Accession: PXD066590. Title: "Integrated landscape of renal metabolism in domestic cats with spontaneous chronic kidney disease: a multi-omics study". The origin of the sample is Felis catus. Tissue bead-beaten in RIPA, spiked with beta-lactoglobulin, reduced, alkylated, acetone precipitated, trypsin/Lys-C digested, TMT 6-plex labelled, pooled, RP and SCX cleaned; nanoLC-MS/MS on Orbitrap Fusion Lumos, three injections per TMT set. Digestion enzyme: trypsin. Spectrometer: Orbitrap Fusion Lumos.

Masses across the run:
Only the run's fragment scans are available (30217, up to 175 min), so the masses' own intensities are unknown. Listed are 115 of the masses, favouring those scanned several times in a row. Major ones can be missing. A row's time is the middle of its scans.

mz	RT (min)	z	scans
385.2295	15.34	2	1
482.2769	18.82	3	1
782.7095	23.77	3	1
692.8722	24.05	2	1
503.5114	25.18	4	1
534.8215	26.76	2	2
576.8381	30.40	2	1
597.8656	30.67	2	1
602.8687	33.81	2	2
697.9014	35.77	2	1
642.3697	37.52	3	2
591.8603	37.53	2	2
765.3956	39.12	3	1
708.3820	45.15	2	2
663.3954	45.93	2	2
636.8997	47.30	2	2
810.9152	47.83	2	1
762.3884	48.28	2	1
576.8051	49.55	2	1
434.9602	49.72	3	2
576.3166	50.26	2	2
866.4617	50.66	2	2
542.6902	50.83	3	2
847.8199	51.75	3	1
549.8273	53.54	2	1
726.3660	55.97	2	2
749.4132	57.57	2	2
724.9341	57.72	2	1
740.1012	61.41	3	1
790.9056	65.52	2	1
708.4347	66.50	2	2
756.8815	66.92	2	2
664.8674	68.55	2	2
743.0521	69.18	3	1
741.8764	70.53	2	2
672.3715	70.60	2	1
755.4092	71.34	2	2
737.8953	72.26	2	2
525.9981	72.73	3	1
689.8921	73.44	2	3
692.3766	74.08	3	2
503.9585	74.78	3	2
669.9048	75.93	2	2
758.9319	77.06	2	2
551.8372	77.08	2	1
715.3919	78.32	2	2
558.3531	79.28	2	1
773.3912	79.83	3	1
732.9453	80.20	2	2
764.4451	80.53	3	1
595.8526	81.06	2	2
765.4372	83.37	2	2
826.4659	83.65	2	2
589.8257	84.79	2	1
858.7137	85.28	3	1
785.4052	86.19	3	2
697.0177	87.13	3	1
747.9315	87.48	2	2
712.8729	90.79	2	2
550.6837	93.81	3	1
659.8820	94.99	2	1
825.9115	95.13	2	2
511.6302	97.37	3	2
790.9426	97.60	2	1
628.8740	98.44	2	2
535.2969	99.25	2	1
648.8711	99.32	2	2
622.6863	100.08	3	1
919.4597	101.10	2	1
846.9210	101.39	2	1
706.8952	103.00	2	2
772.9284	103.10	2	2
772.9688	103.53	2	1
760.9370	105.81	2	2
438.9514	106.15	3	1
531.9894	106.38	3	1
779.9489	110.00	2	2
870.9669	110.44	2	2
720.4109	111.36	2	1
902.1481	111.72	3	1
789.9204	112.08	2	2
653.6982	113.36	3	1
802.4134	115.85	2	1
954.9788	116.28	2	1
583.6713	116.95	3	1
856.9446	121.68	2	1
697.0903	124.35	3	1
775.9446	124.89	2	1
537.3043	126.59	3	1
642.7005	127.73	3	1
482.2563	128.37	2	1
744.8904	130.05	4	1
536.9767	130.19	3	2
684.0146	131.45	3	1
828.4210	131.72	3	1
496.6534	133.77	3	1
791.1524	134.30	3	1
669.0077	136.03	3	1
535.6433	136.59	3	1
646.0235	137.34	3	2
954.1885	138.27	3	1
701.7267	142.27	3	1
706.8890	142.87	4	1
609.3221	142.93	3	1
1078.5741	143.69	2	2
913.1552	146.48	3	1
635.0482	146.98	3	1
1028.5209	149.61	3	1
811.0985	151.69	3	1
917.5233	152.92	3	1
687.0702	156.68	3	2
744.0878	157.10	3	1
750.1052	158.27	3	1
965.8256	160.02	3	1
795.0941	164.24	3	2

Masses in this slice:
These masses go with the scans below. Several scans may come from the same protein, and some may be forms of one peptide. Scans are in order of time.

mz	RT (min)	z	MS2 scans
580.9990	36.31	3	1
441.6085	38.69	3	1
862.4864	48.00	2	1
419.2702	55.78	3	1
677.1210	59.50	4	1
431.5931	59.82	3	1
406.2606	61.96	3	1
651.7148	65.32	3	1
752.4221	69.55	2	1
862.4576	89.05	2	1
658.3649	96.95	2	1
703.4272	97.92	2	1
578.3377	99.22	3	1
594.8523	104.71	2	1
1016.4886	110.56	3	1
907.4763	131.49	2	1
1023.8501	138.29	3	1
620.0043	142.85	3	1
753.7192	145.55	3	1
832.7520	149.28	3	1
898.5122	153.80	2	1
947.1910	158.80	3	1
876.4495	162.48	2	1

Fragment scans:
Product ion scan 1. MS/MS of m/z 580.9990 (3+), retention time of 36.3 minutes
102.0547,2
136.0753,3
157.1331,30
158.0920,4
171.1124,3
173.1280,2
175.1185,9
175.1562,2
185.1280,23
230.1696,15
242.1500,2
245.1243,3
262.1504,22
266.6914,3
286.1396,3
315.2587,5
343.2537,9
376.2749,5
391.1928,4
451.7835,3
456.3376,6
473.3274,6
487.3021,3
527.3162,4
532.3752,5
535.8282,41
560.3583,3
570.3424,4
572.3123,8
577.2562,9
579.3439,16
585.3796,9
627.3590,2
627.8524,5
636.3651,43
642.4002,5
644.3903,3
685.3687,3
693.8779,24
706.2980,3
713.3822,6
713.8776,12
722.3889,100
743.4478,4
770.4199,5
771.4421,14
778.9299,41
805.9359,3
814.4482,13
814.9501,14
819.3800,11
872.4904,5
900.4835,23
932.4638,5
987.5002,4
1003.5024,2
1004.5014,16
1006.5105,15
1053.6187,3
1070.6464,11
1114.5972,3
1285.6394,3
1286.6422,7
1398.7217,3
Ions assigned: 175.1185 = y1 +R, 532.3752 = y2 +K(tmt), 266.6914 = y2 2+, 451.7835 = y5 2+ +LQE, 487.3021 = y6 2+ +A, 1070.6464 = y7 +P, 535.8282 = y7 2+, 579.3439 = y8 2+ +S, 636.3651 = y9 2+ +N, 693.8779 = y10 2+ +D, 722.3889 = y11 2+ +G, 778.9299 = y12 2+ +L, 814.4482 = y13 2+ +A, 185.1280 = b2 +LA, 158.0920 = y1-NH3, 644.3903 = y3-NH3, 1053.6187 = y7-NH3, 527.3162 = y7-NH3 2+, 570.3424 = y8-H2O 2+, 627.3590 = y9-H2O 2+, 627.8524 = y9-NH3 2+, 685.3687 = y10-NH3 2+, 713.3822 = y11-H2O 2+, 713.8776 = y11-NH3 2+, 770.4199 = y12-NH3 2+, 805.9359 = y13-NH3 2+, 157.1331 = a2, 171.1124 = LG internal, 242.1500 = LQ internal, 286.1396 = LGD internal, 102.0547 = imm(E), 230.1696 = whole tag, 814.9501 = y13 2+ isotope
ID: LALGDNSPALQEK(tmt)R (99%)
Protein: Aspartate aminotransferase (GOT1, A0ABI7YEG4)

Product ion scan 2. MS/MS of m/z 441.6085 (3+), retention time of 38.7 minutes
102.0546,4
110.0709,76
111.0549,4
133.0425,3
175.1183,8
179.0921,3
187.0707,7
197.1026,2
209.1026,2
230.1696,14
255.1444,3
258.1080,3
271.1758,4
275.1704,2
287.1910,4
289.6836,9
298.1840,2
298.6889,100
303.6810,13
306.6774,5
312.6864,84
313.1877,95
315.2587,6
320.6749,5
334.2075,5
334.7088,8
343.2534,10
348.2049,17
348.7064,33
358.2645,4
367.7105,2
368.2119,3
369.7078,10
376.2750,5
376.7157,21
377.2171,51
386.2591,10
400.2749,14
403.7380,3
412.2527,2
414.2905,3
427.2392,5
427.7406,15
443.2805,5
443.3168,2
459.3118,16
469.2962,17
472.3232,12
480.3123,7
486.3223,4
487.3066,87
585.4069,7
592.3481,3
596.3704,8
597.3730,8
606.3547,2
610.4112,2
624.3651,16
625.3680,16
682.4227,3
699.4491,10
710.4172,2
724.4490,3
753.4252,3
Ions assigned: 175.1183 = y1 +R, 472.3232 = y4 +ALL, 585.4069 = y5 +I, 699.4491 = y6 +N, 313.1877 = y8 3+ +TH, 287.1910 = b1 +(tmt)-G, 386.2591 = b2 +V, 487.3066 = b3 +T, 624.3651 = b4 +H, 312.6864 = b4 2+, 369.7078 = b5 2+ +N, 271.1758 = y2-NH3, 682.4227 = y6-NH3, 469.2962 = b3-H2O, 606.3547 = b4-H2O, 303.6810 = b4-H2O 2+, 358.2645 = a2, 459.3118 = a3, 596.3704 = a4, 412.2527 = NIAL internal, 110.0709 = imm(H), 230.1696 = whole tag
ID: (tmt)-GVTHNIALLR (99%)
Protein: Propionyl-CoA carboxylase alpha chain, mitochondrial (PCCA, A0ABI7WMA6)

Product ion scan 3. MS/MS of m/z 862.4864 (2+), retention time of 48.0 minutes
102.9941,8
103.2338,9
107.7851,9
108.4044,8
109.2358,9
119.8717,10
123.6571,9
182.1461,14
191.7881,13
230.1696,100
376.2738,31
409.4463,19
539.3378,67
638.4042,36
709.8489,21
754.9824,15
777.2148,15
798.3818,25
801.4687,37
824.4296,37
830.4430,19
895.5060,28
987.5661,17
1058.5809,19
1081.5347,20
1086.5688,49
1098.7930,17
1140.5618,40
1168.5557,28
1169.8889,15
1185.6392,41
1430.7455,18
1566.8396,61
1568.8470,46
Ions assigned: 376.2738 = y1 +K(tmt), 539.3378 = y2 +Y, 638.4042 = y3 +V, 801.4687 = y4 +Y, 987.5661 = y6 +SV, 824.4296 = b5, 1086.5688 = b7 +VY, 1185.6392 = b8 +V, 230.1696 = whole tag
ID: (tmt)-KESYSVYVYK(tmt) (60%) or K(tmt)ESYSVYVYK(tmt) (30%)
The peaks do not settle the modification site.
Protein: a variant or close relative of Histone H2B (H2BC4, A0ABI7Y7W4)

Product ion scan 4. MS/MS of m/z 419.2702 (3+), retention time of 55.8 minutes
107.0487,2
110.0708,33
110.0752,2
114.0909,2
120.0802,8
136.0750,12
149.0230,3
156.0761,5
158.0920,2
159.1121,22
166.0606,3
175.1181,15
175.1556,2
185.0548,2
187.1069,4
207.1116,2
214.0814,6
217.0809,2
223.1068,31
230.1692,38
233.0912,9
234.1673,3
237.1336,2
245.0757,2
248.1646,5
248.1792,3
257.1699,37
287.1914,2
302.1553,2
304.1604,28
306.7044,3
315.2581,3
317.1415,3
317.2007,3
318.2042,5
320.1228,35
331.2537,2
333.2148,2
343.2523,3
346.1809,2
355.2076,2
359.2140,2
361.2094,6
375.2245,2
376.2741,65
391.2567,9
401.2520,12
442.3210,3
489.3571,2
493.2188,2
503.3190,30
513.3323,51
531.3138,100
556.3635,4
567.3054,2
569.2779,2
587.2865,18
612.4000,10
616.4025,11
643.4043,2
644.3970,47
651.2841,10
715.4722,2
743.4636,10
Ions assigned: 376.2741 = y1 +K(tmt), 513.3323 = y2 +H, 257.1699 = y2 2+, 612.4000 = y3 +V, 306.7044 = y3 2+, 361.2094 = b1 +(tmt)-M, 531.3138 = b3 +GL, 644.3970 = b4 +I, 743.4636 = b5 +V, 333.2148 = a1, 503.3190 = a3, 616.4025 = a4, 715.4722 = a5, 237.1336 = VH internal, 110.0708 = imm(H), 230.1692 = whole tag
ID: (tmt)-MGLIVHK(tmt) (90%)
Protein: 4-hydroxy-2-oxoglutarate aldolase, mitochondrial (HOGA1, A0ABI7Y803)

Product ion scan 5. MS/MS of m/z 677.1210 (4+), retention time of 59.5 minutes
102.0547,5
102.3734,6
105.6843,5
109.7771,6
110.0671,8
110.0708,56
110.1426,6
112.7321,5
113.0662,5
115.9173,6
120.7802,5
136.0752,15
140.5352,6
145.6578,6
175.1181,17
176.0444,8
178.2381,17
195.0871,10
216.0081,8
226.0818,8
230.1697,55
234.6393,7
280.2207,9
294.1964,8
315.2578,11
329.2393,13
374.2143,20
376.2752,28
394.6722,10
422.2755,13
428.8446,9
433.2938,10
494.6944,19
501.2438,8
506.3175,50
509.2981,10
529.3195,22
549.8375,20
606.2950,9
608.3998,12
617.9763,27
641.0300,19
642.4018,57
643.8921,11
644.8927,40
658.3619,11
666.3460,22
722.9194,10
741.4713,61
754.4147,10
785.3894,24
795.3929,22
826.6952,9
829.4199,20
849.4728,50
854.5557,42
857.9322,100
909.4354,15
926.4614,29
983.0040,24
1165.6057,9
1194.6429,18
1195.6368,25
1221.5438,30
Ions assigned: 175.1181 = y1 +R, 374.2143 = y3 +QA, 785.3894 = y7, 829.4199 = y12 2+, 857.9322 = y13 2+ +G, 926.4614 = y14 2+ +H, 617.9763 = y14 3+, 983.0040 = y15 2+ +L, 329.2393 = b1 +(tmt)-V, 529.3195 = b3 +AE, 642.4018 = b4 +L, 741.4713 = b5 +V, 854.5557 = b6 +L, 641.0300 = b13 3+, 195.0871 = HG internal, 102.0547 = imm(E), 110.0708 = imm(H), 230.1697 = whole tag
ID: (tmt)-VAELVLHGQEEEK(tmt)PAQDQAR (99%)
Protein: Family with sequence similarity 114 member A1 (FAM114A1, A0ABI7ZDH7)

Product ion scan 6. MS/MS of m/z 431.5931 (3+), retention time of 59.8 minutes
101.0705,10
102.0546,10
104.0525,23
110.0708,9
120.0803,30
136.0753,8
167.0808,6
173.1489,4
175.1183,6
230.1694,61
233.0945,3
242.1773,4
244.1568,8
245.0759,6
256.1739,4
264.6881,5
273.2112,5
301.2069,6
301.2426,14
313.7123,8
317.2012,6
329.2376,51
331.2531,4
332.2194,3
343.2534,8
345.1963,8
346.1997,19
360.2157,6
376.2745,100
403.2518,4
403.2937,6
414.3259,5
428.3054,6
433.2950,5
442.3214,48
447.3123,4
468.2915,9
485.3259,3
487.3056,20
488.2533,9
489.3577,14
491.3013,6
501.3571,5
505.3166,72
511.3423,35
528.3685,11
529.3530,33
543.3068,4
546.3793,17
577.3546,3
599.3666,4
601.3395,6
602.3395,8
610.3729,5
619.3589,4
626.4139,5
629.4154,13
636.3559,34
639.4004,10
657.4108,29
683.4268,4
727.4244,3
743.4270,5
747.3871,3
Ions assigned: 376.2745 = y1 +K(tmt), 505.3166 = y2 +E, 636.3559 = y3 +M, 329.2376 = b1 +(tmt)-V, 442.3214 = b2 +L, 529.3530 = b3 +S, 657.4108 = b4 +Q, 487.3056 = y2-H2O, 244.1568 = y2-H2O 2+, 747.3871 = y4-NH3, 511.3423 = b3-H2O, 639.4004 = b4-H2O, 301.2426 = a1, 414.3259 = a2, 501.3571 = a3, 629.4154 = a4, 101.0705 = imm(Q), 102.0546 = imm(E), 104.0525 = imm(M), 230.1694 = whole tag
ID: (tmt)-VLSQMEK(tmt) (98%)
Protein: Aspartate aminotransferase (GOT1, A0ABI7YEG4)

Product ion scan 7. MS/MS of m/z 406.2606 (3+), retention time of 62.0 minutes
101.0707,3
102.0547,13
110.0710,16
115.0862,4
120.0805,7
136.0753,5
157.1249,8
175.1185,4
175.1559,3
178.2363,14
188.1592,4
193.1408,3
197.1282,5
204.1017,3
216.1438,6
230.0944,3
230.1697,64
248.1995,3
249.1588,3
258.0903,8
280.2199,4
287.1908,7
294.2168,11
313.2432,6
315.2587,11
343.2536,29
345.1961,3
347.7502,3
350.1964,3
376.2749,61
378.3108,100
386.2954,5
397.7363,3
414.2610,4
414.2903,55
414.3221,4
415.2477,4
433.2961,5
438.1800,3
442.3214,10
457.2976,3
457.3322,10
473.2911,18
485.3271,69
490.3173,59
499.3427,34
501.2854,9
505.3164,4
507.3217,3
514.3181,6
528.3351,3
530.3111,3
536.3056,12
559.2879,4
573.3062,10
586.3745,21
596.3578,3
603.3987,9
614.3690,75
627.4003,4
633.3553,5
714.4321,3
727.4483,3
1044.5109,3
Ions assigned: 376.2749 = y1 +K(tmt), 490.3173 = y2 +N, 603.3987 = y3 +L, 343.2536 = b1 +(tmt)-L, 414.2903 = b2 +A, 485.3271 = b3 +A, 614.3690 = b4 +E, 727.4483 = b5 +L, 473.2911 = y2-NH3, 586.3745 = y3-NH3, 714.4321 = y4-H2O, 596.3578 = b4-H2O, 315.2587 = a1, 386.2954 = a2, 457.3322 = a3, 102.0547 = imm(E), 230.1697 = whole tag
ID: (tmt)-LAAELNK(tmt) (98%)
Protein: Propionyl-CoA carboxylase alpha chain, mitochondrial (PCCA, A0ABI7WMA6)

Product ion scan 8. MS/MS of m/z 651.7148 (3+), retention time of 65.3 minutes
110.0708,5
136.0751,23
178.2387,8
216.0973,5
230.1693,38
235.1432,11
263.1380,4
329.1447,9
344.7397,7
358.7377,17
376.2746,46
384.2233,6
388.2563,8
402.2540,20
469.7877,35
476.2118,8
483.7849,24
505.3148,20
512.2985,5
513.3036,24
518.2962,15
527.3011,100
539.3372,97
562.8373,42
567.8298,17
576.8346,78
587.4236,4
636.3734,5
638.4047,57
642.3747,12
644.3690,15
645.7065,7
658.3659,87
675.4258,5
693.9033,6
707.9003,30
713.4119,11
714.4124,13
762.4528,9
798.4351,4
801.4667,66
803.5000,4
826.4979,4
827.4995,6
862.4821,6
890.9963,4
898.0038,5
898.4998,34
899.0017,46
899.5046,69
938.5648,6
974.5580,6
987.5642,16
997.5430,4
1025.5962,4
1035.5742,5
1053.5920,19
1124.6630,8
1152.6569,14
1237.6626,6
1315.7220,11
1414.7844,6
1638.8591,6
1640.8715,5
Ions assigned: 376.2746 = y1 +K(tmt), 539.3372 = y2 +Y, 638.4047 = y3 +V, 801.4667 = y4 +Y, 987.5642 = y6 +SV, 1237.6626 = y8 +SY, 587.4236 = b1 +(tmt)-K(tmt), 358.7377 = b2 2+ +E, 803.5000 = b3 +S, 402.2540 = b3 2+, 483.7849 = b4 2+ +Y, 1053.5920 = b5 +S, 527.3011 = b5 2+, 1152.6569 = b6 +V, 576.8346 = b6 2+, 1315.7220 = b7 +Y, 658.3659 = b7 2+, 1414.7844 = b8 +V, 707.9003 = b8 2+, 1035.5742 = b5-H2O, 518.2962 = b5-H2O 2+, 567.8298 = b6-H2O 2+, 1025.5962 = a5, 1124.6630 = a6, 645.7065 = parent-H2O 3+, 235.1432 = VY-CO internal, 263.1380 = VY internal, 136.0751 = imm(Y), 230.1693 = whole tag
ID: (tmt)-K(tmt)ESYSVYVYK(tmt) (99%)
Protein: a variant or close relative of Histone H2B (H2BC4, A0ABI7Y7W4)

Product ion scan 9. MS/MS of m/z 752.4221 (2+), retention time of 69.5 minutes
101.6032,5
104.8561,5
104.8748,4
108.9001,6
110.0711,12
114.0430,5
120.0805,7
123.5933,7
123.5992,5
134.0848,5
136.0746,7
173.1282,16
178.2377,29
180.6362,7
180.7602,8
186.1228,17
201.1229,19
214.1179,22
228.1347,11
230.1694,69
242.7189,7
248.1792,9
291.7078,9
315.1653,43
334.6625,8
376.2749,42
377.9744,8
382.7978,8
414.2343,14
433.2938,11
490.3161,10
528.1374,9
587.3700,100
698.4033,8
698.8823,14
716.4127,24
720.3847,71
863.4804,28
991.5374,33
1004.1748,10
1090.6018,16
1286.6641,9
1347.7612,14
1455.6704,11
Ions assigned: 376.2749 = y1 +K(tmt), 490.3161 = y2 +N, 587.3700 = y3 +P, 716.4127 = y4 +E, 863.4804 = y5 +F, 991.5374 = y6 +Q, 1090.6018 = y7 +V, 201.1229 = b2 +TV, 315.1653 = b3 +N, 414.2343 = b4 +V, 698.4033 = y4-H2O, 173.1282 = a2, 186.1228 = VN-CO internal, 214.1179 = VN internal, 228.1347 = VQ internal, 120.0805 = imm(F), 230.1694 = whole tag
ID: TVNVVQFEPNK(tmt) (99%)
Protein: Glycine--tRNA ligase (A0ABI7YAH7)

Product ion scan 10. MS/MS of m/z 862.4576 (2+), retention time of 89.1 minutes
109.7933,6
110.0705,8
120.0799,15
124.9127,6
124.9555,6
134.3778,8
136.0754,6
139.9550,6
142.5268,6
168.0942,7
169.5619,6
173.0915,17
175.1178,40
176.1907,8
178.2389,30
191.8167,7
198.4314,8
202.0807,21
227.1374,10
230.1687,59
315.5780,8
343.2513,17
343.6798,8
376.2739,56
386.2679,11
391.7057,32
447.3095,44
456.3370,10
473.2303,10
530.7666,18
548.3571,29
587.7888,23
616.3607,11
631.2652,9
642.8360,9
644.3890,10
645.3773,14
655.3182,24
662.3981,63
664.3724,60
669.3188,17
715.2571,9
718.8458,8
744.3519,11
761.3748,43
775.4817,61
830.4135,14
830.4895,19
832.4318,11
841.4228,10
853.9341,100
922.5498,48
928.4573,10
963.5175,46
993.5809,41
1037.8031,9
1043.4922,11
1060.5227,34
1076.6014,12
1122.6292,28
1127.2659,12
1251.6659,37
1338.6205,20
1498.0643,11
Ions assigned: 175.1178 = y1 +R, 664.3724 = y5, 963.5175 = y8 +ALD, 1338.6205 = y11 +MED, 386.2679 = b1 +(tmt)-R, 761.3748 = b4 +MED, 1060.5227 = b7 +ALD, 530.7666 = b7 2+, 587.7888 = b8 2+ +N, 669.3188 = b9 2+ +Y, 718.8458 = b10 2+ +V, 744.3519 = b4-NH3, 928.4573 = b6-NH3, 1043.4922 = b7-NH3, 853.9341 = parent-NH3 2+, 136.0754 = imm(Y), 230.1687 = whole tag
ID: (tmt)-RMEDALDNYVIR (98%)
Protein: Propionyl-CoA carboxylase alpha chain, mitochondrial (PCCA, A0ABI7WMA6)

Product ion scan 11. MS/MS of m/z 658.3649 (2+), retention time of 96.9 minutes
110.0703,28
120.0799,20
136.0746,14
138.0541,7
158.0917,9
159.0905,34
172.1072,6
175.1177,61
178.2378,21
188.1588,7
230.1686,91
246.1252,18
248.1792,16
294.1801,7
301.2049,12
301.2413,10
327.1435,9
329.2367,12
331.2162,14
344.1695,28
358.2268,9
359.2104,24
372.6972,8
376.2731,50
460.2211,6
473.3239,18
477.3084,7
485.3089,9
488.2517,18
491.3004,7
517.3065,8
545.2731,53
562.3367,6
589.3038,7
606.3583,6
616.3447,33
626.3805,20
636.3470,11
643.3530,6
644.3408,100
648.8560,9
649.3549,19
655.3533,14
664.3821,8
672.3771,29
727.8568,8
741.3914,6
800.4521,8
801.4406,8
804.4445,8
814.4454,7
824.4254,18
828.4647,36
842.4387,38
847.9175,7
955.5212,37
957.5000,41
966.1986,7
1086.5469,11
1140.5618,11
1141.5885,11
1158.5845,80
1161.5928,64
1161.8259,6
Ions assigned: 175.1177 = y1 +R, 672.3771 = y5, 828.4647 = y7 +GV, 957.5000 = y8 +E, 359.2104 = b1 +(tmt)-E, 488.2517 = b2 +E, 545.2731 = b3 +G, 644.3408 = b4 +V, 741.3914 = b5 +P, 842.4387 = b6 +T, 955.5212 = b7 +L, 158.0917 = y1-NH3, 344.1695 = y2-NH3, 655.3533 = y5-NH3, 824.4254 = b6-H2O, 331.2162 = a1, 616.3447 = a4, 814.4454 = a6, 649.3549 = parent-H2O 2+, 159.0905 = imm(W), 230.1686 = whole tag
ID: (tmt)-EEGVPTLWR (99%)
Protein: Solute carrier family 25 member 11 (SLC25A11, A0ABI7ZTA8)

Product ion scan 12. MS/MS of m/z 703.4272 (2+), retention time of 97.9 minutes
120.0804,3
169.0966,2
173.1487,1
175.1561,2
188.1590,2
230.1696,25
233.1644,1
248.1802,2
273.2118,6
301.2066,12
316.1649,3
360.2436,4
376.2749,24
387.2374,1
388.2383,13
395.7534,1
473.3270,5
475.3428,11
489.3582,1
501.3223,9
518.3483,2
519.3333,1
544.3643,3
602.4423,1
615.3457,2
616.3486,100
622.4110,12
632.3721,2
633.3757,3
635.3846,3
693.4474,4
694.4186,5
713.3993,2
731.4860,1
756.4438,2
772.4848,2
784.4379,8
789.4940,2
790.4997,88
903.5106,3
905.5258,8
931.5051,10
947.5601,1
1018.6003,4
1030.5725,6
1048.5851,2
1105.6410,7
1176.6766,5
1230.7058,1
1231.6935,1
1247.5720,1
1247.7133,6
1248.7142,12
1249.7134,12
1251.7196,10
Ions assigned: 376.2749 = y1 +K(tmt), 475.3428 = y2 +V, 622.4110 = y3 +F, 693.4474 = y4 +A, 790.4997 = y5 +P, 395.7534 = y5 2+, 905.5258 = y6 +D, 1105.6410 = y8 +SL, 301.2066 = b1 +(tmt)-A, 388.2383 = b2 +S, 501.3223 = b3 +L, 616.3486 = b4 +D, 713.3993 = b5 +P, 784.4379 = b6 +A, 931.5051 = b7 +F, 1030.5725 = b8 +V, 387.2374 = y5-NH3 2+, 273.2118 = a1, 360.2436 = a2, 473.3270 = a3, 756.4438 = a6, 903.5106 = a7, 694.4186 = parent-H2O 2+, 169.0966 = PA internal, 316.1649 = PAF internal, 120.0804 = imm(F), 230.1696 = whole tag
ID: (tmt)-ASLDPAFVK(tmt) (99%)
Protein: Sulfurtransferase (A0ABI7XSB2)

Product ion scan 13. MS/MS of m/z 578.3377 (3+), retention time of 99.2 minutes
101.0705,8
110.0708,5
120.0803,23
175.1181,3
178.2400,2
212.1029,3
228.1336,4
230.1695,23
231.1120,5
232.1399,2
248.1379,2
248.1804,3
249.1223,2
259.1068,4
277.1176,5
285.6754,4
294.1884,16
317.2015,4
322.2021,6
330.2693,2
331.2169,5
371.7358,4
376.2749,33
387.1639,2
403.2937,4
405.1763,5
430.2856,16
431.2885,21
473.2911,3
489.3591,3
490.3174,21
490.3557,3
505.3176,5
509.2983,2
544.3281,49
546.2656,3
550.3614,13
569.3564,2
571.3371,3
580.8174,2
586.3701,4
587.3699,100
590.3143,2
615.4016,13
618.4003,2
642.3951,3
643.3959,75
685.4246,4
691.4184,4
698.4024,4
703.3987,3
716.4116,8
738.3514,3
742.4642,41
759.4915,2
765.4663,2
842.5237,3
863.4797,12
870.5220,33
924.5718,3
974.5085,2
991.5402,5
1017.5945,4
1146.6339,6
Relative to scan 9, this peptide measures about 229.16 Da heavier. Recurring here: scan 9's y1, y2, y3, y4, y5 and y6. Moved by the same mass: scan 9's b2 to 430.2856, b3 to 544.3281, b4 to 643.3959.
Ions assigned: 376.2749 = y1 +K(tmt), 490.3174 = y2 +N, 587.3699 = y3 +P, 294.1884 = y3 2+, 716.4116 = y4 +E, 863.4797 = y5 +F, 991.5402 = y6 +Q, 331.2169 = b1 +(tmt)-T, 430.2856 = b2 +V, 544.3281 = b3 +N, 643.3959 = b4 +V, 742.4642 = b5 +V, 870.5220 = b6 +Q, 1017.5945 = b7 +F, 1146.6339 = b8 +E, 473.2911 = y2-NH3, 569.3564 = y3-H2O, 285.6754 = y3-NH3 2+, 698.4024 = y4-H2O, 974.5085 = y6-NH3, 615.4016 = a4, 842.5237 = a6, 212.1029 = PN internal, 228.1336 = VQ internal, 249.1223 = FE-CO internal, 259.1068 = FE-H2O internal, 277.1176 = FE internal, 387.1639 = QFE-H2O internal, 405.1763 = QFE internal, 101.0705 = imm(Q), 120.0803 = imm(F), 230.1695 = whole tag
ID: (tmt)-TVNVVQFEPNK(tmt) (99%)
Protein: Glycine--tRNA ligase (A0ABI7YAH7)

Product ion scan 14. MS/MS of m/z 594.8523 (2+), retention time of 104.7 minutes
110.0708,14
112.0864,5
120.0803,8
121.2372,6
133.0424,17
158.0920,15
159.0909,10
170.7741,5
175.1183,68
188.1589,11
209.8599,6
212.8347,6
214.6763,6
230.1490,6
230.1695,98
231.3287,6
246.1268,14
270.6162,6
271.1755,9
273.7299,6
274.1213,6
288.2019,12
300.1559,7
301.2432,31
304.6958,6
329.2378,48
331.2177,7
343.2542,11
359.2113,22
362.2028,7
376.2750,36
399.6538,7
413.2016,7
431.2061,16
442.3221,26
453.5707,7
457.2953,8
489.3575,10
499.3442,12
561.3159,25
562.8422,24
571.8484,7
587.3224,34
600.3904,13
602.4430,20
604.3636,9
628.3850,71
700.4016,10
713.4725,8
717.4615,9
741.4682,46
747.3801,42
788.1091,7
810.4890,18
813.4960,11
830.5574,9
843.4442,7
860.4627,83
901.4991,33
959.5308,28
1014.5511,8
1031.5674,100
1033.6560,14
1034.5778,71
Ions assigned: 175.1183 = y1 +R, 288.2019 = y2 +L, 561.3159 = y4 +IC(cam), 747.3801 = y6 +GE, 860.4627 = y7 +L, 329.2378 = b1 +(tmt)-V, 442.3221 = b2 +L, 499.3442 = b3 +G, 628.3850 = b4 +E, 741.4682 = b5 +I, 901.4991 = b6 +C(cam), 158.0920 = y1-NH3, 271.1755 = y2-NH3, 431.2061 = y3-NH3, 843.4442 = y7-NH3, 301.2432 = a1, 600.3904 = a4, 713.4725 = a5, 246.1268 = IC(cam)-CO internal, 274.1213 = IC(cam) internal, 300.1559 = LGE internal, 112.0864 = imm(R-NH3), 133.0424 = imm(C(cam)), 230.1695 = whole tag
ID: (tmt)-VLGEIC(cam)LR (99%)
Protein: PNPLA domain-containing protein (MMP23B, A0ABI7YDC0)

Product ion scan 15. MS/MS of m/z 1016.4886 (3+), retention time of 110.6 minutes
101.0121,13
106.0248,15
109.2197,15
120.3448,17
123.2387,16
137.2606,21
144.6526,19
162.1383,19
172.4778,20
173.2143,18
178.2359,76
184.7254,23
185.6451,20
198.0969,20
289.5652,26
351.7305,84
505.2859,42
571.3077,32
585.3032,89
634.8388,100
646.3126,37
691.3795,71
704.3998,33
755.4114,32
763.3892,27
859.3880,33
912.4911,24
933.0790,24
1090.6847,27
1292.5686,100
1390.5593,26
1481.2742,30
Ions assigned: 646.3126 = y5, 1292.5686 = y11, 351.7305 = b2 2+ +(tmt)-K(tmt)N(deam), 505.2859 = b5 2+ +GSY, 585.3032 = b6 2+ +C(cam), 634.8388 = b7 2+ +V, 691.3795 = b8 2+ +L, 755.4114 = b9 2+ +Q, 1390.5593 = y12-NH3
ID: (tmt)-K(tmt)N(deam)GSYC(cam)VLQMDPSYSPDENEVR (90%)
Protein: Bifunctional purine biosynthesis protein ATIC (ATIC, A0ABI7ZRX7)

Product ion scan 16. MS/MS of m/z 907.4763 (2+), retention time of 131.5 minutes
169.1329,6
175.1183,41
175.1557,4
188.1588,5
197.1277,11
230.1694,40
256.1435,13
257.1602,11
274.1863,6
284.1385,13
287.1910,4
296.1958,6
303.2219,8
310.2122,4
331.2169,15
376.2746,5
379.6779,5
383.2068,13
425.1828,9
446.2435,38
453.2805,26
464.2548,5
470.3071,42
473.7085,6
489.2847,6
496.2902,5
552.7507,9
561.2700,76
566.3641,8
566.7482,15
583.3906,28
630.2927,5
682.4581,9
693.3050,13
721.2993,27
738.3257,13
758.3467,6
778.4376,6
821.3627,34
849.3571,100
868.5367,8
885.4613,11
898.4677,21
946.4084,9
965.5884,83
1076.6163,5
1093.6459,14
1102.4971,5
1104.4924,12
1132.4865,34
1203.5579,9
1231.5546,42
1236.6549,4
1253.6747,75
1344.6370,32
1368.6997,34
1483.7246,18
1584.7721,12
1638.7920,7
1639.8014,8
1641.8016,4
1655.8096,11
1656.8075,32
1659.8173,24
Ions assigned: 175.1183 = y1 +R, 274.1863 = y2 +V, 470.3071 = y4 +PV, 583.3906 = y5 +L, 682.4581 = y6 +V, 868.5367 = y7 +W, 965.5884 = y8 +P, 1093.6459 = y9 +Q, 1253.6747 = y10 +C(cam), 1368.6997 = y11 +D, 1483.7246 = y12 +D, 331.2169 = b1 +(tmt)-T, 446.2435 = b2 +D, 561.2700 = b3 +D, 721.2993 = b4 +C(cam), 849.3571 = b5 +Q, 946.4084 = b6 +P, 1132.4865 = b7 +W, 1231.5546 = b8 +V, 1344.6370 = b9 +L, 257.1602 = y2-NH3, 453.2805 = y4-NH3, 566.3641 = y5-NH3, 1076.6163 = y9-NH3, 1236.6549 = y10-NH3, 303.2219 = a1, 693.3050 = a4, 821.3627 = a5, 1104.4924 = a7, 1203.5579 = a8, 898.4677 = parent-H2O 2+, 169.1329 = PV-CO internal, 197.1277 = PV internal, 256.1435 = PW-CO internal, 284.1385 = PW internal, 296.1958 = PVV internal, 310.2122 = VLP internal, 383.2068 = PWV internal, 496.2902 = PWVL internal, 230.1694 = whole tag
ID: (tmt)-TDDC(cam)QPWVLPVVR (99%)
Protein: Aspartate aminotransferase (GOT1, A0ABI7YEG4)

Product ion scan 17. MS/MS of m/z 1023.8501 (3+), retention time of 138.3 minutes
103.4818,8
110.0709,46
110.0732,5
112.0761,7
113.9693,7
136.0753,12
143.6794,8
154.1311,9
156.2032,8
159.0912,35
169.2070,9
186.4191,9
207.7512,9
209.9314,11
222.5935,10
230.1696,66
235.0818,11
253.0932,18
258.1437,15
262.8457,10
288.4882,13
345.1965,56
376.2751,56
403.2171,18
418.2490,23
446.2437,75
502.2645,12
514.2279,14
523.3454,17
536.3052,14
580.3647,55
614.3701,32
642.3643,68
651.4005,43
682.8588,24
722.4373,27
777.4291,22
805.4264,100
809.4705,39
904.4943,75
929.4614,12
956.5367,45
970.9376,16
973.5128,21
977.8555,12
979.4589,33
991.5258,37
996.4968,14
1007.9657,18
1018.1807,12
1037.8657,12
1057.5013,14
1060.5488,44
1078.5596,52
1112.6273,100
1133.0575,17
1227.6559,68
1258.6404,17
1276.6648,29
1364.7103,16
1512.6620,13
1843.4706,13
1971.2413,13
Ions assigned: 376.2751 = y1 +K(tmt), 523.3454 = y2 +F, 580.3647 = y3 +G, 651.4005 = y4 +A, 722.4373 = y5 +A, 809.4705 = y6 +S, 956.5367 = y7 +F, 1112.6273 = y9 +GV, 1227.6559 = y10 +N(deam), 1364.7103 = y11 +H, 682.8588 = y11 2+, 996.4968 = y16 2+, 1133.0575 = y19 2+ +VSS, 345.1965 = b1 +(tmt)-D, 446.2437 = b2 +T, 642.3643 = b4 +PV, 805.4264 = b5 +Y, 904.4943 = b6 +V, 991.5258 = b7 +S, 1078.5596 = b8 +S, 1276.6648 = b10 +PT, 979.4589 = b15 2+, 1007.9657 = b16 2+ +G, 1057.5013 = b17 2+ +V, 973.5128 = b7-H2O, 1060.5488 = b8-H2O, 1258.6404 = b10-H2O, 970.9376 = b15-NH3 2+, 418.2490 = a2, 614.3701 = a4, 777.4291 = a5, 1018.1807 = parent-NH3 3+, 253.0932 = HN(deam) internal, 514.2279 = PTWE internal, 110.0709 = imm(H), 136.0753 = imm(Y), 159.0912 = imm(W), 230.1696 = whole tag
ID: (tmt)-DTPVYVSSPTWENHN(deam)GVFSAAGFK(tmt) (99%)
Protein: Aspartate aminotransferase (GOT1, A0ABI7YEG4)

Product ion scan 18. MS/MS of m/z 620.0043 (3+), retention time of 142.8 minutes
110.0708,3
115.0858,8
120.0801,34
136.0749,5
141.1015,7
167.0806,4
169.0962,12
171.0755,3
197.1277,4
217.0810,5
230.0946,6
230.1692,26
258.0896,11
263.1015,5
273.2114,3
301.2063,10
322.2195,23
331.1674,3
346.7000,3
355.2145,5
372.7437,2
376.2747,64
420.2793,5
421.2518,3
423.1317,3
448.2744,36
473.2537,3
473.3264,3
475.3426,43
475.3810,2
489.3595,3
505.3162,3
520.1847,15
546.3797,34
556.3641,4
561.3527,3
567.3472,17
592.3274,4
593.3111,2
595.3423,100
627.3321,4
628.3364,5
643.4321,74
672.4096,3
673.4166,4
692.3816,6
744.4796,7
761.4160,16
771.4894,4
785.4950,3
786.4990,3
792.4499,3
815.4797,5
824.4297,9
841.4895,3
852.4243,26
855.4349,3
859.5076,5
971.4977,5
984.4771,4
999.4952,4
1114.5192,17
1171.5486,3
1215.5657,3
Ions assigned: 376.2747 = y1 +K(tmt), 475.3426 = y2 +V, 546.3797 = y3 +A, 643.4321 = y4 +P, 322.2195 = y4 2+, 744.4796 = y5 +T, 372.7437 = y5 2+, 859.5076 = y6 +D, 301.2063 = b1 +(tmt)-A, 448.2744 = b2 +F, 595.3423 = b3 +F, 852.4243 = b5 +PC(cam), 999.4952 = b6 +F, 1114.5192 = b7 +D, 1215.5657 = b8 +T, 841.4895 = y6-H2O, 421.2518 = y6-H2O 2+, 273.2114 = a1, 420.2793 = a2, 567.3472 = a3, 824.4297 = a5, 971.4977 = a6, 141.1015 = PA-CO internal, 169.0962 = PA internal, 217.0810 = DT internal, 230.0946 = PC(cam)-CO internal, 258.0896 = PC(cam) internal, 263.1015 = FD internal, 423.1317 = C(cam)FD internal, 520.1847 = PC(cam)FD internal, 120.0801 = imm(F), 230.1692 = whole tag
ID: (tmt)-AFFPC(cam)FDTPAVK(tmt) (99%)
Protein: Peptidase M1 leukotriene A4 hydrolase/aminopeptidase C-terminal domain-containing protein (RNPEP, A0ABI7YND1)

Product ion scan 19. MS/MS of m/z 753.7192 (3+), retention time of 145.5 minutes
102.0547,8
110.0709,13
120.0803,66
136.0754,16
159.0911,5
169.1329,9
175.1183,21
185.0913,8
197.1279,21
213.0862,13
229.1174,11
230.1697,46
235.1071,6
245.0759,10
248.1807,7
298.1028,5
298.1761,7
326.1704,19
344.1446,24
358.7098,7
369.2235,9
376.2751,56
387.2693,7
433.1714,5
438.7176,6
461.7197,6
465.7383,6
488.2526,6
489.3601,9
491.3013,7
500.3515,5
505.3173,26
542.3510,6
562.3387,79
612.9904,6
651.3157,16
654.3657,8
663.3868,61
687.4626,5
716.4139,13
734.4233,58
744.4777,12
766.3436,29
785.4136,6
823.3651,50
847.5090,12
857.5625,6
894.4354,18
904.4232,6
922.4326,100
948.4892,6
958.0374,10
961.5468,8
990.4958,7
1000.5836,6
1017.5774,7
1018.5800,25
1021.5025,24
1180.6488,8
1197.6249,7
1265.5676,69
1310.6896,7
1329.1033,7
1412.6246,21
Ions assigned: 376.2751 = y1 +K(tmt), 505.3173 = y2 +E, 562.3387 = y3 +G, 663.3868 = y4 +T, 734.4233 = y5 +A, 847.5090 = y6 +L, 488.2526 = b2 +(tmt)-EE, 651.3157 = b3 +Y, 766.3436 = b4 +N(deam), 823.3651 = b5 +G, 922.4326 = b6 +V, 1021.5025 = b7 +V, 1265.5676 = b9 +ED, 716.4139 = y5-H2O, 358.7098 = y5-H2O 2+, 904.4232 = b6-H2O, 894.4354 = a6, 229.1174 = VE internal, 245.0759 = ED internal, 344.1446 = VED internal, 102.0547 = imm(E), 120.0803 = imm(F), 136.0754 = imm(Y), 230.1697 = whole tag
ID: (tmt)-EEYN(deam)GVVEDFLATGEK(tmt) (99%)
Protein: Peptidase M1 leukotriene A4 hydrolase/aminopeptidase C-terminal domain-containing protein (RNPEP, A0ABI7YND1)

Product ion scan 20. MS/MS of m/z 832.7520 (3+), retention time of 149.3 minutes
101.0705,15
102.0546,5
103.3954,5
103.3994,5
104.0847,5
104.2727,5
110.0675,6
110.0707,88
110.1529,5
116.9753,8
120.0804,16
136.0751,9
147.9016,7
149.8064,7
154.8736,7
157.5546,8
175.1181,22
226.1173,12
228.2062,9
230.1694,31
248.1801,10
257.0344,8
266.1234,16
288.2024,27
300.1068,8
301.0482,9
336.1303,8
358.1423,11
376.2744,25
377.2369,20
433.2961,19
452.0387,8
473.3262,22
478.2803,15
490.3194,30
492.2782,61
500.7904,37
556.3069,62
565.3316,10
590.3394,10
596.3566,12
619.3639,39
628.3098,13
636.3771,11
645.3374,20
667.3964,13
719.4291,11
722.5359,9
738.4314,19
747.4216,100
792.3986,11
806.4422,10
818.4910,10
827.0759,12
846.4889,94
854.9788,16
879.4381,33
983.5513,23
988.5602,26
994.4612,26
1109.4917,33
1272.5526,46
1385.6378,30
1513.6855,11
Ions assigned: 175.1181 = y1 +R, 288.2024 = y2 +I, 645.3374 = y5 +PME, 792.3986 = y6 +F, 879.4381 = y7 +S, 994.4612 = y8 +D, 1109.4917 = y9 +D, 1272.5526 = y10 +Y, 1385.6378 = y11 +L, 1513.6855 = y12 +Q, 377.2369 = b1 +(tmt)-F, 490.3194 = b2 +L, 619.3639 = b3 +E, 747.4216 = b4 +Q, 846.4889 = b5 +V, 983.5513 = b6 +H, 492.2782 = b6 2+, 556.3069 = b7 2+ +Q, 628.3098 = y5-NH3, 719.4291 = a4, 818.4910 = a5, 827.0759 = parent-NH3 3+, 266.1234 = HQ internal, 358.1423 = PME internal, 101.0705 = imm(Q), 102.0546 = imm(E), 110.0707 = imm(H), 120.0804 = imm(F), 136.0751 = imm(Y), 230.1694 = whole tag
ID: (tmt)-FLEQVHQLYDDSFPMEIR (99%)
Protein: Signal transducer and activator of transcription (STAT1, A0ABI7ZKF4)

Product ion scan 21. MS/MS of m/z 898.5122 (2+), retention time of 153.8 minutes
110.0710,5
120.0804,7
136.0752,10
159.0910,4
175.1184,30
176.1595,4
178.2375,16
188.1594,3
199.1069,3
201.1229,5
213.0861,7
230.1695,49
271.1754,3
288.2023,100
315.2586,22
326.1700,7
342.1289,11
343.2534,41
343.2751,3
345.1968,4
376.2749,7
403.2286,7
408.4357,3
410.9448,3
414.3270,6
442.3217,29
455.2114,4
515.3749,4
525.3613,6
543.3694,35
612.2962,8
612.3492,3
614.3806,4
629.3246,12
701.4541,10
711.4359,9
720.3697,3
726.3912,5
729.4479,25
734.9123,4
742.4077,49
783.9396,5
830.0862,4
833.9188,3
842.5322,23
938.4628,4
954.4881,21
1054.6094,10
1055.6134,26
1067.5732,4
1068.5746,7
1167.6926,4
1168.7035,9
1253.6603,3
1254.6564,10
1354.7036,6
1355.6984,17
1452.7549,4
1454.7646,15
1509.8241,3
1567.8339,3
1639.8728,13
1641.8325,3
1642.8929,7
Ions assigned: 175.1184 = y1 +R, 288.2023 = y2 +I, 403.2286 = y3 +D, 629.3246 = y5 +PE, 742.4077 = y6 +I, 954.4881 = y8 +PD, 1067.5732 = y9 +L, 1253.6603 = y10 +W, 1354.7036 = y11 +T, 343.2534 = b1 +(tmt)-L, 442.3217 = b2 +V, 543.3694 = b3 +T, 729.4479 = b4 +W, 842.5322 = b5 +L, 1054.6094 = b7 +PD, 1167.6926 = b8 +I, 271.1754 = y2-NH3, 612.2962 = y5-NH3, 525.3613 = b3-H2O, 711.4359 = b4-H2O, 315.2586 = a1, 414.3270 = a2, 515.3749 = a3, 701.4541 = a4, 201.1229 = VT internal, 213.0861 = PD internal, 326.1700 = LPD internal, 342.1289 = PED internal, 455.2114 = DIPE internal, 159.0910 = imm(W), 230.1695 = whole tag
ID: (tmt)-LVTWLPDIPEDIR (99%)
Protein: PNPLA domain-containing protein (MMP23B, A0ABI7YDC0)

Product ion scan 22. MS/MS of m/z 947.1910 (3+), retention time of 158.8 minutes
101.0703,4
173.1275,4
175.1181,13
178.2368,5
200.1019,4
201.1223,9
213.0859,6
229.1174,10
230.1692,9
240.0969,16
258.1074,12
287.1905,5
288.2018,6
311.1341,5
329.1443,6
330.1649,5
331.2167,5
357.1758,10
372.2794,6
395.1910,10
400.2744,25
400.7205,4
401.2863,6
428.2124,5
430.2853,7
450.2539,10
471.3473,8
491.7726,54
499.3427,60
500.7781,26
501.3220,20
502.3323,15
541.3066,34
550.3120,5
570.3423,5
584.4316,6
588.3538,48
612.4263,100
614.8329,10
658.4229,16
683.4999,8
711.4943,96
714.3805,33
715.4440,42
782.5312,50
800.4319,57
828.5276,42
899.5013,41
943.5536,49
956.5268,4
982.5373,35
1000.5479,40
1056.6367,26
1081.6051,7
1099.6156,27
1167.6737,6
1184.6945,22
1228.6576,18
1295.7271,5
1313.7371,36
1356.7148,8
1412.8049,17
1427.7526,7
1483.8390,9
Ions assigned: 175.1181 = y1 +R, 288.2018 = y2 +L, 401.2863 = y3 +L, 502.3323 = y4 +T, 658.4229 = y6 +GV, 715.4440 = y7 +G, 828.5276 = y8 +I, 943.5536 = y9 +D, 1056.6367 = y10 +I, 1184.6945 = y11 +Q, 1313.7371 = y12 +E, 1412.8049 = y13 +V, 1483.8390 = y14 +A, 331.2167 = b1 +(tmt)-T, 430.2853 = b2 +V, 501.3220 = b3 +A, 588.3538 = b4 +S, 800.4319 = b6 +PD, 899.5013 = b7 +V, 1000.5479 = b8 +T, 1099.6156 = b9 +V, 1228.6576 = b10 +E, 1356.7148 = b11 +Q, 1427.7526 = b12 +A, 1167.6737 = y11-NH3, 1295.7271 = y12-H2O, 570.3423 = b4-H2O, 982.5373 = b8-H2O, 1081.6051 = b9-H2O, 173.1275 = VT-CO internal, 200.1019 = QA internal, 201.1223 = VT internal, 213.0859 = PD internal, 229.1174 = VE internal, 240.0969 = EQ-H2O internal, 258.1074 = EQ internal, 311.1341 = EQA-H2O internal, 329.1443 = EQA internal, 330.1649 = TVE internal, 357.1758 = VEQ internal, 428.2124 = VEQA internal, 101.0703 = imm(Q), 230.1692 = whole tag
ID: (tmt)-TVASPDVTVEQAVEQIDIGGVTLLR (99%)
Protein: Bifunctional purine biosynthesis protein ATIC (ATIC, A0ABI7ZRX7)

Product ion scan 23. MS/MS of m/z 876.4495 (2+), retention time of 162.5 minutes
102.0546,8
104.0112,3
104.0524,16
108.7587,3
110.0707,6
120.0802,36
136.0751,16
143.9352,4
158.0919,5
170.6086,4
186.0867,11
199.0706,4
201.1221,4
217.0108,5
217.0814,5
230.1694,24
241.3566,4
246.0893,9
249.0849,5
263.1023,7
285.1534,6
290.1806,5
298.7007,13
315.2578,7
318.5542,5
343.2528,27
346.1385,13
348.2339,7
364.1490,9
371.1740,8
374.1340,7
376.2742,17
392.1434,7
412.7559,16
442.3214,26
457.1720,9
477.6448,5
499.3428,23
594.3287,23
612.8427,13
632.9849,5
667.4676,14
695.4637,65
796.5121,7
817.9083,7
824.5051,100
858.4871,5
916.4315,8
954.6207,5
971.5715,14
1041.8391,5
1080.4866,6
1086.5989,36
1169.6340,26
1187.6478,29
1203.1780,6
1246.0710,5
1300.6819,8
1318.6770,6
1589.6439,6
Ions assigned: 343.2528 = b1 +(tmt)-I, 442.3214 = b2 +V, 499.3428 = b3 +G, 695.4637 = b5 +PV, 824.5051 = b6 +E, 971.5715 = b7 +F, 1086.5989 = b8 +D, 1187.6478 = b9 +T, 1318.6770 = b10 +M, 285.1534 = y3-H2O, 1169.6340 = b9-H2O, 1300.6819 = b10-H2O, 315.2578 = a1, 667.4676 = a5, 796.5121 = a6, 158.0919 = NA-CO internal, 186.0867 = NA internal, 199.0706 = DT-H2O internal, 217.0814 = DT internal, 246.0893 = MN internal, 263.1023 = FD internal, 346.1385 = FDT-H2O internal, 364.1490 = FDT internal, 374.1340 = EFD-H2O internal, 392.1434 = EFD internal, 102.0546 = imm(E), 104.0524 = imm(M), 120.0802 = imm(F), 230.1694 = whole tag
ID: (tmt)-IVGPVEFDTMMNAV (99%)
Protein: Signal transducer and activator of transcription (STAT1, A0ABI7ZKF4)

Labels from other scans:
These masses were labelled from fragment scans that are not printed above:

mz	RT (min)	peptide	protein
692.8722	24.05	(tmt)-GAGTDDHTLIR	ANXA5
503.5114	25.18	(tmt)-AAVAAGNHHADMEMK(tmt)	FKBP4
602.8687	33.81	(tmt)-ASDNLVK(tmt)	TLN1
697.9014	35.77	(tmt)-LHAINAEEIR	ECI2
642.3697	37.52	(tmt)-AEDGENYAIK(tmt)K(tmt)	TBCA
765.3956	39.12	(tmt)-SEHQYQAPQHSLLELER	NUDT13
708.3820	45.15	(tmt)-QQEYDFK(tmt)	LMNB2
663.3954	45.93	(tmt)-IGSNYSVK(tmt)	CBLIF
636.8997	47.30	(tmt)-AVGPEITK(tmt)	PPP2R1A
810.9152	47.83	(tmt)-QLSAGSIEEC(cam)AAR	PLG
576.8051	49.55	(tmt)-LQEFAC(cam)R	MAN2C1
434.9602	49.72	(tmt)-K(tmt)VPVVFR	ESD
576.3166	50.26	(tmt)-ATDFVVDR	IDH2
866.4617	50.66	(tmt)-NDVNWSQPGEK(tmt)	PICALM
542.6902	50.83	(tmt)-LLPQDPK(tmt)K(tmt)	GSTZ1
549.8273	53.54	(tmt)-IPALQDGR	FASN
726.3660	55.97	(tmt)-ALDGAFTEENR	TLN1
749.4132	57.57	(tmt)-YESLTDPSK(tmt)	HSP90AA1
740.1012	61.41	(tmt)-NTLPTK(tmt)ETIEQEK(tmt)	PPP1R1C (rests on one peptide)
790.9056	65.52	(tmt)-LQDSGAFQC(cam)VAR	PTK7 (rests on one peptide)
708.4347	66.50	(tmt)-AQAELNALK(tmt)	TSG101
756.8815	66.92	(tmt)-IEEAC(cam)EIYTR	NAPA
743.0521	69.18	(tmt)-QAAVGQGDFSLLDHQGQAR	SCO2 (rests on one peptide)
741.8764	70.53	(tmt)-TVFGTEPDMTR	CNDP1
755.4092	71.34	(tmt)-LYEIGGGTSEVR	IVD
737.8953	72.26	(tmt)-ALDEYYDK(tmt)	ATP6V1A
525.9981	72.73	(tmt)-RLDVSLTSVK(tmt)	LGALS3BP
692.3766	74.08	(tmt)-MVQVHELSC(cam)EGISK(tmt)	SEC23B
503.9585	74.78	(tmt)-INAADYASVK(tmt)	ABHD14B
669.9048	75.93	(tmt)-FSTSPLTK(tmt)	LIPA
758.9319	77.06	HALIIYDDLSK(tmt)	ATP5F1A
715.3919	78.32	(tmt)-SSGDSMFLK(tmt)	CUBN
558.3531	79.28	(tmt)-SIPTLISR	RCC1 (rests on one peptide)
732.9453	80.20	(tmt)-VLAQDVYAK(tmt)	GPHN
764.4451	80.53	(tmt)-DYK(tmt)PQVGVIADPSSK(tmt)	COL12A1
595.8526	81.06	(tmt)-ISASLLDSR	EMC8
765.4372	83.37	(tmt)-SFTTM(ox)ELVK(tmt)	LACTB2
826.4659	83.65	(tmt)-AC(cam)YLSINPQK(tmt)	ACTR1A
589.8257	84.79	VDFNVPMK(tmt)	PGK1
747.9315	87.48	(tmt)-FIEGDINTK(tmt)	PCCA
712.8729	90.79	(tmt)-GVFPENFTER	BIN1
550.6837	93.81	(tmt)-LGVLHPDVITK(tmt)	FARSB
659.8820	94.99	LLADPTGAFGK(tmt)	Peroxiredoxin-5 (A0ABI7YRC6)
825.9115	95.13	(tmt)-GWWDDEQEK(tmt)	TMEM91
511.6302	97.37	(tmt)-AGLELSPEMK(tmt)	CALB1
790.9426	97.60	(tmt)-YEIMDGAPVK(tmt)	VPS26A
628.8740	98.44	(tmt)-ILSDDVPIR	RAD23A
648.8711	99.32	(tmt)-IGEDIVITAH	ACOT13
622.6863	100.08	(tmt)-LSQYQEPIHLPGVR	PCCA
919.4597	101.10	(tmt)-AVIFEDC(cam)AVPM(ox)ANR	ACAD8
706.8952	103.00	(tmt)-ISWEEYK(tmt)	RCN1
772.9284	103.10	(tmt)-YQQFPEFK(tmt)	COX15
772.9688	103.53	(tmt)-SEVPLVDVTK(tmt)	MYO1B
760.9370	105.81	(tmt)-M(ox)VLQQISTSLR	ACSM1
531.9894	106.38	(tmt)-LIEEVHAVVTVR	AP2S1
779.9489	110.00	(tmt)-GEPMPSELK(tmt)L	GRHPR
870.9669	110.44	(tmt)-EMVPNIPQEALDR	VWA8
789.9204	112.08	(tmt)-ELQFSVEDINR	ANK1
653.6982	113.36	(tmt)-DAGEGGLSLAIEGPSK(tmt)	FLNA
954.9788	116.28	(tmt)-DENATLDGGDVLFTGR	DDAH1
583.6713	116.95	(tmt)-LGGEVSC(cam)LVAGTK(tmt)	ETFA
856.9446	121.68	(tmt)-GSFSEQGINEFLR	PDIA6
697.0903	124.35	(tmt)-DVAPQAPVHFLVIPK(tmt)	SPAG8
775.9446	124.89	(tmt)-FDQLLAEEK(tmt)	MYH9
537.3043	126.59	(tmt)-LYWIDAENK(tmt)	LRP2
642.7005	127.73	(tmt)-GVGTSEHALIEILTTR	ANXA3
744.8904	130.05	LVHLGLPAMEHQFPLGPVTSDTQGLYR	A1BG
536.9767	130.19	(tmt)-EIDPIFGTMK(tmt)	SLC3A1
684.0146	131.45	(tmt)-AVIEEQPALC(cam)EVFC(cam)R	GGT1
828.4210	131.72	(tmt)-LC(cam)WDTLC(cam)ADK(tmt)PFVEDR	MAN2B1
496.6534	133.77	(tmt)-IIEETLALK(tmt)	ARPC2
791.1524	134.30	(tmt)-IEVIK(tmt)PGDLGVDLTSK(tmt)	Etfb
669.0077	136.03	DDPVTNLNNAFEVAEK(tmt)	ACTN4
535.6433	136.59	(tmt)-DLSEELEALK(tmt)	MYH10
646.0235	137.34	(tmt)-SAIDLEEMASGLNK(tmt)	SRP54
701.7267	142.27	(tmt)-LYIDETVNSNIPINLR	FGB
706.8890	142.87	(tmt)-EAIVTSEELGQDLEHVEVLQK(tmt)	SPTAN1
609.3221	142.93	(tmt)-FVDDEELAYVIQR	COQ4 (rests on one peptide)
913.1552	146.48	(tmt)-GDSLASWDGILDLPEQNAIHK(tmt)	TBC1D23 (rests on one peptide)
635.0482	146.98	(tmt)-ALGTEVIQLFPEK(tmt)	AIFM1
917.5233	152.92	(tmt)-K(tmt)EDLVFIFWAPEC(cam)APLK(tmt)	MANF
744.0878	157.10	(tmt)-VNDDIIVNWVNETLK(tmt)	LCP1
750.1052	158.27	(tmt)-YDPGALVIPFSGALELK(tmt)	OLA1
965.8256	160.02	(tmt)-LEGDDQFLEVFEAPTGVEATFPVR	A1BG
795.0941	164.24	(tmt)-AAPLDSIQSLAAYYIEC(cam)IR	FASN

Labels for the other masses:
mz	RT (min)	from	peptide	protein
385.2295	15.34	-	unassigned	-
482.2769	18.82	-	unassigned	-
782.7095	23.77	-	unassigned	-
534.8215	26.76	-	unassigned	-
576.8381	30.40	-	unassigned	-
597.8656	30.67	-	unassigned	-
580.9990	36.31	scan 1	LALGDNSPALQEK(tmt)R	GOT1
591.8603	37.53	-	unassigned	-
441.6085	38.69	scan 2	(tmt)-GVTHNIALLR	PCCA
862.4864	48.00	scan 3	(tmt)-KESYSVYVYK(tmt) (site uncertain)	a variant or close relative of H2BC4
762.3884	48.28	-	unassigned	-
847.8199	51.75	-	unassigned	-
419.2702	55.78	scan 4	(tmt)-MGLIVHK(tmt)	HOGA1
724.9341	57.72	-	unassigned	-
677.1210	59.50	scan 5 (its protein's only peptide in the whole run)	(tmt)-VAELVLHGQEEEK(tmt)PAQDQAR	FAM114A1 (rests on one peptide)
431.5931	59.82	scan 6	(tmt)-VLSQMEK(tmt)	GOT1
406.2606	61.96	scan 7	(tmt)-LAAELNK(tmt)	PCCA
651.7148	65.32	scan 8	(tmt)-K(tmt)ESYSVYVYK(tmt)	a variant or close relative of H2BC4
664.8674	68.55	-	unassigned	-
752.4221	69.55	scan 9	TVNVVQFEPNK(tmt)	Glycine--tRNA ligase (A0ABI7YAH7)
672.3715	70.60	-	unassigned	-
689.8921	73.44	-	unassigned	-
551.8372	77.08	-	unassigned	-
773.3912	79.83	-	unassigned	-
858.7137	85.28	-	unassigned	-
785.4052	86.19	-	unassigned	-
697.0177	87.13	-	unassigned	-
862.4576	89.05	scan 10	(tmt)-RMEDALDNYVIR	PCCA
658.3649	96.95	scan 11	(tmt)-EEGVPTLWR	SLC25A11
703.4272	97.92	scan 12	(tmt)-ASLDPAFVK(tmt)	Sulfurtransferase (A0ABI7XSB2)
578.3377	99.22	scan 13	(tmt)-TVNVVQFEPNK(tmt)	Glycine--tRNA ligase (A0ABI7YAH7)
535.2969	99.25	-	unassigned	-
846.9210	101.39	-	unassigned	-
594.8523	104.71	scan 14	(tmt)-VLGEIC(cam)LR	MMP23B
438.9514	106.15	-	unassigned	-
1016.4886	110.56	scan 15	(tmt)-K(tmt)N(deam)GSYC(cam)VLQMDPSYSPDENEVR	ATIC
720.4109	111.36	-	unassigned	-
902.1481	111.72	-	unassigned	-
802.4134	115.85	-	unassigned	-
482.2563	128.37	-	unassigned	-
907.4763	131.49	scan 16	(tmt)-TDDC(cam)QPWVLPVVR	GOT1
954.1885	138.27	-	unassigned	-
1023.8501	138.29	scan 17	(tmt)-DTPVYVSSPTWENHN(deam)GVFSAAGFK(tmt)	GOT1
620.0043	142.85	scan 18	(tmt)-AFFPC(cam)FDTPAVK(tmt)	RNPEP
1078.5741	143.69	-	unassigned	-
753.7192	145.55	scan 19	(tmt)-EEYN(deam)GVVEDFLATGEK(tmt)	RNPEP
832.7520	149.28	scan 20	(tmt)-FLEQVHQLYDDSFPMEIR	STAT1
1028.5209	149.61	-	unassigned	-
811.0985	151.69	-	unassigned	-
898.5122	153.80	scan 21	(tmt)-LVTWLPDIPEDIR	MMP23B
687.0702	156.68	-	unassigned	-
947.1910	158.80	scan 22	(tmt)-TVASPDVTVEQAVEQIDIGGVTLLR	ATIC
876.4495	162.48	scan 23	(tmt)-IVGPVEFDTMMNAV	STAT1

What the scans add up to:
- Scans 1, 6, 16 and 17: 4 peptides of Aspartate aminotransferase (GOT1, A0ABI7YEG4). These scans cover residues 43-55, 87-100, 131-154 and 284-290 of its 413 residues.
- Scans 2, 7 and 10: 3 peptides of Propionyl-CoA carboxylase alpha chain, mitochondrial (PCCA, A0ABI7WMA6). These scans cover residues 469-490 and 648-654 of its 734 residues.
- Scans 14 and 21: 2 peptides of PNPLA domain-containing protein (MMP23B, A0ABI7YDC0). These scans cover residues 373-380 and 510-522 of its 596 residues.
- Scans 15 and 22: 2 peptides of Bifunctional purine biosynthesis protein ATIC (ATIC, A0ABI7ZRX7). These scans cover residues 109-133 and 358-379 of its 592 residues.
- Scans 18 and 19: 2 peptides of Peptidase M1 leukotriene A4 hydrolase/aminopeptidase C-terminal domain-containing protein (RNPEP, A0ABI7YND1). These scans cover residues 177-188 and 261-276 of its 650 residues.
- Scans 20 and 23: 2 peptides of Signal transducer and activator of transcription (STAT1, A0ABI7ZKF4). These scans cover residues 149-166 and 872-885 of its 885 residues.